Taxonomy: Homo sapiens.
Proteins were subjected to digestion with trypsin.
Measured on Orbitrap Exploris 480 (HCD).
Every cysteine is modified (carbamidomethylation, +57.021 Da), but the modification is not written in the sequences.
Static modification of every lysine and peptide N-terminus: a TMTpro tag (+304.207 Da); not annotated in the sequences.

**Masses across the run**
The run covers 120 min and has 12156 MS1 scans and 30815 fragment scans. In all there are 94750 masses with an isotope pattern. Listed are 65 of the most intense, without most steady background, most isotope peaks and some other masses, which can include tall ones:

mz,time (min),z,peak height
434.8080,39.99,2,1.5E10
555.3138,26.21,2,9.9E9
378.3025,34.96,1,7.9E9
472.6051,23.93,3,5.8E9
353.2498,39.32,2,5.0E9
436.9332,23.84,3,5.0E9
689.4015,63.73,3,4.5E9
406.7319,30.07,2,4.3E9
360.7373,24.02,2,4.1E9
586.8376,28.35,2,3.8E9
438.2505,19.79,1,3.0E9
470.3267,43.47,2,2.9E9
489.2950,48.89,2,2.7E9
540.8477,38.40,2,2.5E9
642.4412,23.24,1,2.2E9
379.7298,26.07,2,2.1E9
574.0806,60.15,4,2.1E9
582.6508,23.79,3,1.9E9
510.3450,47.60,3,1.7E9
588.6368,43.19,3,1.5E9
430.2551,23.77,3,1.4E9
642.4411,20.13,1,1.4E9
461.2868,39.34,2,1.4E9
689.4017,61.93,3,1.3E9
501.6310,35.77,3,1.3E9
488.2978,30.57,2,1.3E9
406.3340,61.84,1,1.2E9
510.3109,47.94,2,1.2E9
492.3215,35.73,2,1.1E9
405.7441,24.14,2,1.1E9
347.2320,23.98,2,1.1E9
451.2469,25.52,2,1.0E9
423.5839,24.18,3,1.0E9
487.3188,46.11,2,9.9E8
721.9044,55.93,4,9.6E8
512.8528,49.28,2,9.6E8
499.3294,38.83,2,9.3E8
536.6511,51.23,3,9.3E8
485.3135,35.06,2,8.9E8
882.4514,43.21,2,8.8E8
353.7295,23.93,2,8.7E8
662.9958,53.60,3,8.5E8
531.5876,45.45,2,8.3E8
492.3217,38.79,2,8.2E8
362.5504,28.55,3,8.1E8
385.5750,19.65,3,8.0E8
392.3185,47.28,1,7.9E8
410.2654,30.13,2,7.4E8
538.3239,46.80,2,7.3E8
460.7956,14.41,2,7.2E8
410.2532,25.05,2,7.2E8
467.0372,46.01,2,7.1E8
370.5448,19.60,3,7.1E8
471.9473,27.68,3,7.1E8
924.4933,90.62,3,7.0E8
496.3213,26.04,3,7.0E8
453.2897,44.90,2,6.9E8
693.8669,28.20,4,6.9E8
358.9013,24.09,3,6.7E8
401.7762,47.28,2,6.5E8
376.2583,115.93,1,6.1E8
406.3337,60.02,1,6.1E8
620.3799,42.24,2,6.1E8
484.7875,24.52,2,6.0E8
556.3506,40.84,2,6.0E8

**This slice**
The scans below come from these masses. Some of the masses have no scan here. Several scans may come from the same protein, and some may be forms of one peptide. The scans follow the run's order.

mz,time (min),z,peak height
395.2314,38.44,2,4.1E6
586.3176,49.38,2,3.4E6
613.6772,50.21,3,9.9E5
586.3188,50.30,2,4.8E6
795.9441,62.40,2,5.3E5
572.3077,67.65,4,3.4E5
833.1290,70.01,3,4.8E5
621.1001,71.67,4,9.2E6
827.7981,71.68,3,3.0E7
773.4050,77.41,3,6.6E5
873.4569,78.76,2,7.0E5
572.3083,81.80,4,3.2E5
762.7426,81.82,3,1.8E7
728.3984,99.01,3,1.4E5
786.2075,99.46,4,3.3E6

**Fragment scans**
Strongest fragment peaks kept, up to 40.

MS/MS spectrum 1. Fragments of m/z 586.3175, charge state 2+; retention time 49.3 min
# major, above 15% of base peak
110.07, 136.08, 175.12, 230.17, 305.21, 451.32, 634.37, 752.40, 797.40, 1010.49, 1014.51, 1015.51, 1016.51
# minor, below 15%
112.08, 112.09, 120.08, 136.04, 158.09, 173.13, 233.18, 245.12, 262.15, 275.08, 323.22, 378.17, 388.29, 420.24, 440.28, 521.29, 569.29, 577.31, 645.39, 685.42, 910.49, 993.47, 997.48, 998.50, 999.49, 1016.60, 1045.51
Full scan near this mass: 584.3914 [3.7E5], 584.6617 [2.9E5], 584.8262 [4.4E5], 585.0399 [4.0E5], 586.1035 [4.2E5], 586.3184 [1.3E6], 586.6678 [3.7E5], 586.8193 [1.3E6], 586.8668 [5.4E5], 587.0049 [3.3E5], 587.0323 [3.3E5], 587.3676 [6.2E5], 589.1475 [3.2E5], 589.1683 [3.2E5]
Possible peptides:
* DTLM[Dioxidation]ISR - good
Source protein: Immunoglobulin gamma-1 heavy chain (P0DOX5) (or a close relative)
Labelled peaks: 752.40 = y6, 175.12 = y1, 797.40 = b4, 634.37 = b3, 305.21 = whole tag, 158.09 = y1-NH3, 420.24 = b1, 378.17 = internal-TLM[Dioxidation], 245.12 = y2-NH3, 112.09 = immonium R-NH3, 521.29 = b2, 262.15 = y2, 910.49 = b5, 577.31 = prec-H2O^2

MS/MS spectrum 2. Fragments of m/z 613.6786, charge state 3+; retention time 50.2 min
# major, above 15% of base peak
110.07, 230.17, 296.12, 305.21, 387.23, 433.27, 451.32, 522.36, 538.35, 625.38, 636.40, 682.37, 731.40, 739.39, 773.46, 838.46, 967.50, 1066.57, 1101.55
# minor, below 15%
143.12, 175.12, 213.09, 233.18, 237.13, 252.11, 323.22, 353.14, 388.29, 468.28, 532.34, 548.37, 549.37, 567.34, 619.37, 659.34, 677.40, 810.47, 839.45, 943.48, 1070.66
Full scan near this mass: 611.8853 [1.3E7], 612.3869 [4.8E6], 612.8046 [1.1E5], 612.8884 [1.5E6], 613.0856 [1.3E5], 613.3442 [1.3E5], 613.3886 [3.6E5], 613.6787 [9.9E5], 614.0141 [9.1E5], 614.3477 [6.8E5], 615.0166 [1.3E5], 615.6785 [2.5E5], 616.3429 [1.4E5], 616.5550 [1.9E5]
Possible peptides:
* YVDGVEVHNAK - firm
Source protein: Immunoglobulin gamma-1 heavy chain (P0DOX5) (or a close relative)
Labelled peaks: 110.07 = immonium H, 967.50 = b6, 636.40 = y3, 451.32 = y1, 739.39 = b4, 838.46 = b5, 522.36 = y2, 1066.57 = b7, 387.23 = y4^2, 773.46 = y4, 305.21 = whole tag, 682.37 = b3, 468.28 = b1, 252.11 = internal-HN, 567.34 = b2, 810.47 = a5, 237.13 = internal-VH, 619.37 = y3-NH3, 659.34 = b9^2

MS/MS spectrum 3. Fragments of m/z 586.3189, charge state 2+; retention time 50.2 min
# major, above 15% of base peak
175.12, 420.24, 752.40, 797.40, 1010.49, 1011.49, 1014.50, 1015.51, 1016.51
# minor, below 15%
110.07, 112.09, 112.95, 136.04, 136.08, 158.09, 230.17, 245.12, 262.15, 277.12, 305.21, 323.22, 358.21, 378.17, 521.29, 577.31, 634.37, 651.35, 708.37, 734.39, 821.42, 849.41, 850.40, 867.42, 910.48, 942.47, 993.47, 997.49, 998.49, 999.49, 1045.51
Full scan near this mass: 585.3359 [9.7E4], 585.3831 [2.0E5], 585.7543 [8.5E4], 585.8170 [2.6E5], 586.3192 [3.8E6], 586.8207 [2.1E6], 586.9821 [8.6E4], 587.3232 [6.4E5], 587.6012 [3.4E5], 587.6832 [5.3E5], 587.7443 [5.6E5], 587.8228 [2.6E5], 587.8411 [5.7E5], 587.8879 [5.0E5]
Same precursor as scan 1. The peaks in common include scan 1's b1, b2, b3, b4, b5, y1, y2 and y6.
Possible peptides:
* DTLM[Dioxidation]ISR - good
Source protein: Immunoglobulin gamma-1 heavy chain (P0DOX5) (or a close relative)
Labelled peaks: 752.40 = y6, 420.24 = b1, 175.12 = y1, 797.40 = b4, 634.37 = b3, 245.12 = y2-NH3, 378.17 = internal-TLM[Dioxidation], 158.09 = y1-NH3, 521.29 = b2, 305.21 = whole tag, 277.12 = internal-LM[Dioxidation], 577.31 = prec-H2O^2, 734.39 = y6-H2O, 112.09 = immonium R-NH3, 651.35 = y5, 910.48 = b5, 262.15 = y2, 358.21 = y3-NH3

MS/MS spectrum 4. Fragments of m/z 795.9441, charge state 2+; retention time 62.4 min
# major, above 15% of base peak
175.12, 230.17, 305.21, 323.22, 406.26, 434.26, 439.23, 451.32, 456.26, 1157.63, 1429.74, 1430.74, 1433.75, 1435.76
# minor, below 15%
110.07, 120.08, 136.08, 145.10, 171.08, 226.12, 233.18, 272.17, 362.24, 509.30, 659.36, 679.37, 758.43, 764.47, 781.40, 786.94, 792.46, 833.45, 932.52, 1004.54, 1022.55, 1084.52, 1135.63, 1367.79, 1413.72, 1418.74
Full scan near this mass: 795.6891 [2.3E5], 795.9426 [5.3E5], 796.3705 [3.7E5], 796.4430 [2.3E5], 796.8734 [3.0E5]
Possible peptides:
* EPQVYTLPPSR - firm
Source protein: Immunoglobulin gamma-1 heavy chain (P0DOX5) (or a close relative)
Labelled peaks: 1157.63 = y10, 434.26 = b1, 456.26 = y4, 439.23 = y4-NH3, 175.12 = y1, 305.21 = whole tag, 406.26 = a1, 833.45 = y7, 758.43 = b4, 226.12 = internal-PQ, 1004.54 = b6-H2O, 659.36 = b3, 1135.63 = b7, 932.52 = y8, 1022.55 = b6, 136.08 = immonium Y, 786.94 = prec-H2O^2

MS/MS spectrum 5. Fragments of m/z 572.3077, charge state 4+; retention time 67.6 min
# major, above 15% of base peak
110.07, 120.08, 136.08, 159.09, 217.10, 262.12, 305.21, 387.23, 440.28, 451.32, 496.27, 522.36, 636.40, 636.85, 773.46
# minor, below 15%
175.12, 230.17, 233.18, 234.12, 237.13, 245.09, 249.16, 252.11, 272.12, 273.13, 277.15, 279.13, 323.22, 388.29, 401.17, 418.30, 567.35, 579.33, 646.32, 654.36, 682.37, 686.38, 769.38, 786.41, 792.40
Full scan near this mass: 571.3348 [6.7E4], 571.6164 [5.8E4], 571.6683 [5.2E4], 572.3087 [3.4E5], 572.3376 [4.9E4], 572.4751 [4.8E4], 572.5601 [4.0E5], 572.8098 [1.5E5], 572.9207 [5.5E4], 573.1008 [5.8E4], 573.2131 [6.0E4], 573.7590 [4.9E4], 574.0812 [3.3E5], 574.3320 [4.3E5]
Against scan 2, the neutral mass is about 447.19 Da heavier. The peaks in common include scan 2's y1, y2, y3, y4 and y4^2.
Possible peptides:
* FNWYVDGVEVHNAK - firm
Source protein: Immunoglobulin gamma-1 heavy chain (P0DOX5) (or a close relative)
Labelled peaks: 120.08 = immonium F, 159.09 = immonium W, 636.40 = y3, 110.07 = immonium H, 773.46 = y4, 451.32 = y1, 522.36 = y2, 387.23 = y4^2, 136.08 = immonium Y, 636.85 = y9^2, 305.21 = whole tag, 579.33 = y8^2, 272.12 = internal-VDG, 401.17 = internal-DGVE, 686.38 = y10^2, 252.11 = internal-HN, 237.13 = internal-VH

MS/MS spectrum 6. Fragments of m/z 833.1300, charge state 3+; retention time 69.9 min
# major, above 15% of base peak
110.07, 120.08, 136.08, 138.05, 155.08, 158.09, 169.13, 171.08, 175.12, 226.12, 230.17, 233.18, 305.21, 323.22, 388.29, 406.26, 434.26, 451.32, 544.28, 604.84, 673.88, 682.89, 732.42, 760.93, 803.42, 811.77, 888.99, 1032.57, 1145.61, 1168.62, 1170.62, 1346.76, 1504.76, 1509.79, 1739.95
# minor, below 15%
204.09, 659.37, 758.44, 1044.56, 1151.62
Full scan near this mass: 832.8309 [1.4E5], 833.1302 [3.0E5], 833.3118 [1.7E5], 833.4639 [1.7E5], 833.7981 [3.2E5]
Possible peptides: not identified

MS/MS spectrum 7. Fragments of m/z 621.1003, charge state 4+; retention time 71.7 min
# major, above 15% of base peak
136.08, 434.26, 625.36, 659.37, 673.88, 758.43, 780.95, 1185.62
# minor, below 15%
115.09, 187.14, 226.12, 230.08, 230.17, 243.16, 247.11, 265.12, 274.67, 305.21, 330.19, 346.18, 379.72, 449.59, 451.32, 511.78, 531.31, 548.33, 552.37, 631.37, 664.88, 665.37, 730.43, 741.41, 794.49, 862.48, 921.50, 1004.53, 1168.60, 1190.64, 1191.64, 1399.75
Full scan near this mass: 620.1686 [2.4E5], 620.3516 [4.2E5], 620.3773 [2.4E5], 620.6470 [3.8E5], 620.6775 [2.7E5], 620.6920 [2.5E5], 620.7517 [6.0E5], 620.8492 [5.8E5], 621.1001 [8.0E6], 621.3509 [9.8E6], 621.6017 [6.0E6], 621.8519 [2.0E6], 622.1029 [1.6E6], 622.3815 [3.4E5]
Relative to scan 4, the neutral mass is about 890.50 Da heavier. The peaks in common include that scan's b1, b3 and b4.
Possible peptides:
* EPQVYTLPPSRDELTK - firm
Source protein: Immunoglobulin gamma-1 heavy chain (P0DOX5) (or a close relative)
Labelled peaks: 673.88 = y9^2, 659.37 = b3, 434.26 = b1, 136.08 = immonium Y, 758.43 = b4, 625.36 = y8^2, 780.95 = y11^2, 730.43 = y10^2, 226.12 = internal-PQ, 862.48 = y12^2, 247.11 = internal-YT-H2O, 665.37 = y9-NH3^2, 1004.53 = b6-H2O, 449.59 = y9^3, 631.37 = a3, 531.31 = b2, 451.32 = y1, 265.12 = internal-YT, 552.37 = y2, 664.88 = y9-H2O^2, 305.21 = whole tag, 921.50 = b5, 741.41 = b4-NH3, 794.49 = y4

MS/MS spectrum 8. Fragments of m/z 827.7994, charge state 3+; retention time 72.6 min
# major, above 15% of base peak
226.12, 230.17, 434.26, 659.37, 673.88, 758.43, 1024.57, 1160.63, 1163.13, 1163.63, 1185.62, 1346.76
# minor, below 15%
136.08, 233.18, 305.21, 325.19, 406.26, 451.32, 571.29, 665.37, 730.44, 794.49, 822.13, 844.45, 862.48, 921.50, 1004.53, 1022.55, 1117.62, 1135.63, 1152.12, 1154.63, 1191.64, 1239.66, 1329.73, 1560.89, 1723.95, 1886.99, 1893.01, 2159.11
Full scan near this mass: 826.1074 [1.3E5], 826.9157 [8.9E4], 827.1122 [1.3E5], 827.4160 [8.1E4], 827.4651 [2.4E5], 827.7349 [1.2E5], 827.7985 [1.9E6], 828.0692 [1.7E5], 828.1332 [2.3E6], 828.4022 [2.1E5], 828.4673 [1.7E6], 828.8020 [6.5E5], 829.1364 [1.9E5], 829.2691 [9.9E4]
The same neutral mass as scan 7, in a different charge state. Shared peaks include that scan's b1, b3, b4, b5, y1, y4, y9^2 and y12^2.
Possible peptides:
* EPQVYTLPPSRDELTK - firm
Source protein: Immunoglobulin gamma-1 heavy chain (P0DOX5) (or a close relative)
Labelled peaks: 434.26 = b1, 1024.57 = y15^2, 1346.76 = y9, 659.37 = b3, 758.43 = b4, 673.88 = y9^2, 226.12 = internal-PQ, 406.26 = a1, 1135.63 = b7, 305.21 = whole tag, 325.19 = internal-PQV, 1022.55 = b6, 451.32 = y1, 136.08 = immonium Y, 665.37 = y9-NH3^2, 921.50 = b5, 1329.73 = b9, 1117.62 = b7-H2O, 862.48 = y12^2, 794.49 = y4, 1004.53 = b6-H2O, 844.45 = b12^2, 1560.89 = y11, 822.13 = prec-NH3^3, 1723.95 = y12, 730.44 = a4

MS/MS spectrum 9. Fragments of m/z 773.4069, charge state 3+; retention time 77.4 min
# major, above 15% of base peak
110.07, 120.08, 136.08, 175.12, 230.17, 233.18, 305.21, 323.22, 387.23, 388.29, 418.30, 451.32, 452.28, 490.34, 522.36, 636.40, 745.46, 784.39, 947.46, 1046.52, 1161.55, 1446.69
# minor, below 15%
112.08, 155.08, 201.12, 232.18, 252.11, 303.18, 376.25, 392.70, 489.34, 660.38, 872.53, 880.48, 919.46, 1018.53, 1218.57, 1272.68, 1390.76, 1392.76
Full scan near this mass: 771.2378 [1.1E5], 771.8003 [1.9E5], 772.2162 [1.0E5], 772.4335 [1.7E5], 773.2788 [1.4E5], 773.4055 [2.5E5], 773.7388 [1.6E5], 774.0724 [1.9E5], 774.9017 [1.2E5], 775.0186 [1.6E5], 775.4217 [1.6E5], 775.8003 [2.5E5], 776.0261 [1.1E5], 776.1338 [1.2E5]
Against scan 5, this peptide measures about 32.00 Da heavier. The peaks in common include scan 5's y1, y2, y3 and y4^2.
Possible peptides:
* FNW[Dioxidation]YVDGVEVHNAK - good
Source protein: Immunoglobulin gamma-1 heavy chain (P0DOX5) (or a close relative)
Labelled peaks: 110.07 = immonium H, 451.32 = y1, 305.21 = whole tag, 636.40 = y3, 136.08 = immonium Y, 522.36 = y2, 1046.52 = b5, 947.46 = b4, 120.08 = immonium F, 784.39 = b3, 387.23 = y4^2, 1161.55 = b6, 1446.69 = b9, 452.28 = b1, 1272.68 = y9, 1018.53 = a5, 1218.57 = b7, 872.53 = y5, 919.46 = a4, 252.11 = internal-HN

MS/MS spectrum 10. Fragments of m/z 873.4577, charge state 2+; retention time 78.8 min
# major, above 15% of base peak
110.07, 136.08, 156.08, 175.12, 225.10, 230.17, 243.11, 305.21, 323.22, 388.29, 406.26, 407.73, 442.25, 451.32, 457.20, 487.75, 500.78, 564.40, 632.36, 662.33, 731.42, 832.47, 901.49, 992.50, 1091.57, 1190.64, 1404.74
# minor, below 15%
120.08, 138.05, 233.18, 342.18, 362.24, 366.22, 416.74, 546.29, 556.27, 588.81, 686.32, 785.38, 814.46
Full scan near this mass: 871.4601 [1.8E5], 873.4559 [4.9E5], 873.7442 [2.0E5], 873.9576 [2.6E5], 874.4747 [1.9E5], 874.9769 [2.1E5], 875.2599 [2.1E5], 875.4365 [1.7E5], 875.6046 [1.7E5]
Possible peptides:
* TPEVTCVVVDVSH - firm
Source protein: Immunoglobulin gamma-1 heavy chain (P0DOX5) (or a close relative)
Labelled peaks: 156.08 = y1, 243.11 = y2, 110.07 = immonium H, 406.26 = b1, 305.21 = whole tag, 1091.57 = b7, 731.42 = b4, 992.50 = b6, 632.36 = b3, 1190.64 = b8, 225.10 = y2-H2O, 1404.74 = b10, 832.47 = b5, 457.20 = y4, 342.18 = y3, 814.46 = b5-H2O, 556.27 = y5, 686.32 = internal-PEVTCV

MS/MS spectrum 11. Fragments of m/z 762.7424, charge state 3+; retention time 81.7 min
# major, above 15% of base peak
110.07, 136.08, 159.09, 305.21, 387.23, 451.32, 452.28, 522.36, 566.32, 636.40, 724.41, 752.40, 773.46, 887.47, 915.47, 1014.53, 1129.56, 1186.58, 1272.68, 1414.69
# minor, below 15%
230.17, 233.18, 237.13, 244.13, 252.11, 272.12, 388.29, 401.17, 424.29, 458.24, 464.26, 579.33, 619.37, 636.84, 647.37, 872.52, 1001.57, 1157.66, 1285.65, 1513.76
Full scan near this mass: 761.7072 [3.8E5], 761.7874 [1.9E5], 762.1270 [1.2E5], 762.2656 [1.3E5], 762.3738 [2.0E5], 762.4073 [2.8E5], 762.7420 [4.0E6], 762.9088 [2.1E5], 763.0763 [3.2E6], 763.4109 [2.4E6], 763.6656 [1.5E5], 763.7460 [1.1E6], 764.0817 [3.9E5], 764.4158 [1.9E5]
Same neutral mass as scan 5, at another charge, but 14 min later. Recurring here: that scan's y1, y2, y3, y4, y4^2, y8^2 and y9^2.
Possible peptides:
* FNWYVDGVEVHNAK - firm
Source protein: Immunoglobulin gamma-1 heavy chain (P0DOX5) (or a close relative)
Labelled peaks: 110.07 = immonium H, 636.40 = y3, 752.40 = b3, 915.47 = b4, 773.46 = y4, 522.36 = y2, 1014.53 = b5, 136.08 = immonium Y, 566.32 = b2, 451.32 = y1, 387.23 = y4^2, 1129.56 = b6, 452.28 = b1, 724.41 = a3, 159.09 = immonium W, 1186.58 = b7, 1414.69 = b9, 1272.68 = y9, 305.21 = whole tag, 887.47 = a4, 252.11 = internal-HN, 872.52 = y5, 401.17 = internal-DGVE, 237.13 = internal-VH, 1157.66 = y8, 272.12 = internal-VDG, 1513.76 = b10, 636.84 = y9^2, 1001.57 = y6, 1285.65 = b8, 619.37 = y3-NH3, 579.33 = y8^2, 424.29 = a1

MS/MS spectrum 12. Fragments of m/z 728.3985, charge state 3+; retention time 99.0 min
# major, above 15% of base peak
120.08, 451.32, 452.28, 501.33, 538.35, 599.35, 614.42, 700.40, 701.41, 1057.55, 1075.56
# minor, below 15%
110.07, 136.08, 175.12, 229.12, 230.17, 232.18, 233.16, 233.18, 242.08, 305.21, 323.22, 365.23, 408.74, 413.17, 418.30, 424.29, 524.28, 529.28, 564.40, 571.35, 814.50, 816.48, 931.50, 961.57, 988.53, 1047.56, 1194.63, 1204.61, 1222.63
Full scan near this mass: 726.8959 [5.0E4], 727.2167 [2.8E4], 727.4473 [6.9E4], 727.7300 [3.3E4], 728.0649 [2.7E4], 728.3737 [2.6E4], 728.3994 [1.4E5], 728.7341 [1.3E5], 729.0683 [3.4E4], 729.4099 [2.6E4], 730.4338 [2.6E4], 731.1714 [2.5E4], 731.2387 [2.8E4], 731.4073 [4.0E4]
Possible peptides:
* PVLDSDGSFFLYSK - firm
Source protein: Immunoglobulin gamma-1 heavy chain (P0DOX5) (or a close relative)
Labelled peaks: 120.08 = immonium F, 538.35 = y2, 701.41 = y3, 1057.55 = b8-H2O, 451.32 = y1, 501.33 = b2, 614.42 = b3, 1075.56 = b8, 136.08 = immonium Y, 814.50 = y4, 305.21 = whole tag, 1222.63 = b9, 988.53 = b7, 931.50 = b6, 1204.61 = b9-H2O, 1047.56 = a8, 1194.63 = a9, 816.48 = b5, 961.57 = y5, 229.12 = internal-LD

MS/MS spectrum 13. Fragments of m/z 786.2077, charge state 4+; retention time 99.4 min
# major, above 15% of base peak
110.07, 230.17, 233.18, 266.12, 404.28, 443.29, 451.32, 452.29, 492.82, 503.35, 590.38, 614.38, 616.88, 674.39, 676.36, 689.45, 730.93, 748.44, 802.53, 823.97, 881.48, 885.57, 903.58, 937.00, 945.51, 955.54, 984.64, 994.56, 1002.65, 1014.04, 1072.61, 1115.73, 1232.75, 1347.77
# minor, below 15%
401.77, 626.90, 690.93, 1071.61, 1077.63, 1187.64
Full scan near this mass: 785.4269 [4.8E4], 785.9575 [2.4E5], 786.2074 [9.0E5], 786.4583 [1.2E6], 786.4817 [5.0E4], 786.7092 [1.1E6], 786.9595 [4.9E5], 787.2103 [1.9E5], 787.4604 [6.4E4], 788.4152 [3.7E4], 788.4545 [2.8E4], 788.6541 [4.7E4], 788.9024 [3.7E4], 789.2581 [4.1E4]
Possible peptides:
* VVSVLTVLHQDWLN[Deamidated]GKEYK - firm
Source protein: Immunoglobulin gamma-1 heavy chain (P0DOX5) (or a close relative)
Labelled peaks: 110.07 = immonium H, 616.88 = y5^2, 689.45 = b4, 674.39 = y6^2, 885.57 = b6-H2O, 903.58 = b6, 802.53 = b5, 984.64 = b7-H2O, 748.44 = b11^2, 1115.73 = b8, 881.48 = y9^2, 590.38 = b3, 1014.04 = y11^2, 404.28 = b1, 823.97 = y8^2, 945.51 = y10^2, 730.93 = y7^2, 503.35 = b2, 1002.65 = b7, 451.32 = y1, 937.00 = y10-NH3^2, 614.38 = y2, 1232.75 = y5, 1347.77 = y6, 955.54 = b14^2, 266.12 = internal-HQ, 676.36 = y11^3, 690.93 = b10^2, 626.90 = b9^2

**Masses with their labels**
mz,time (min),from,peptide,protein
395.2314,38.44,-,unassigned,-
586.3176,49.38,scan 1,DTLM[Dioxidation]ISR,Immunoglobulin gamma-1 heavy chain (P0DOX5) (or a close relative)
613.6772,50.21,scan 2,YVDGVEVHNAK,Immunoglobulin gamma-1 heavy chain (P0DOX5) (or a close relative)
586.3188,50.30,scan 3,DTLM[Dioxidation]ISR,Immunoglobulin gamma-1 heavy chain (P0DOX5) (or a close relative)
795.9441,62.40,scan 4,EPQVYTLPPSR,Immunoglobulin gamma-1 heavy chain (P0DOX5) (or a close relative)
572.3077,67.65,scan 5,FNWYVDGVEVHNAK,Immunoglobulin gamma-1 heavy chain (P0DOX5) (or a close relative)
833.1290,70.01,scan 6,unassigned,-
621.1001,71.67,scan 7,EPQVYTLPPSRDELTK,Immunoglobulin gamma-1 heavy chain (P0DOX5) (or a close relative)
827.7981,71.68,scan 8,EPQVYTLPPSRDELTK,Immunoglobulin gamma-1 heavy chain (P0DOX5) (or a close relative)
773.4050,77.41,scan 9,FNW[Dioxidation]YVDGVEVHNAK,Immunoglobulin gamma-1 heavy chain (P0DOX5) (or a close relative)
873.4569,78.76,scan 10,TPEVTCVVVDVSH,Immunoglobulin gamma-1 heavy chain (P0DOX5) (or a close relative)
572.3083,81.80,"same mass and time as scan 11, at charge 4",FNWYVDGVEVHNAK,Immunoglobulin gamma-1 heavy chain (P0DOX5) (or a close relative)
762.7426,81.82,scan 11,FNWYVDGVEVHNAK,Immunoglobulin gamma-1 heavy chain (P0DOX5) (or a close relative)
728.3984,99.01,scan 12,PVLDSDGSFFLYSK,Immunoglobulin gamma-1 heavy chain (P0DOX5) (or a close relative)
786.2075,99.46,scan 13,VVSVLTVLHQDWLN[Deamidated]GKEYK,Immunoglobulin gamma-1 heavy chain (P0DOX5) (or a close relative)

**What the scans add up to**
- Scans 1, 2, 3, 4, 5, 7, 8, 9, 10, 11, 12 and 13: 8 peptides of Immunoglobulin gamma-1 heavy chain (P0DOX5). These scans cover residues 251-270, 277-290, 304-322, 347-362 and 398-411 of its 449 residues. Each could also come from a close relative.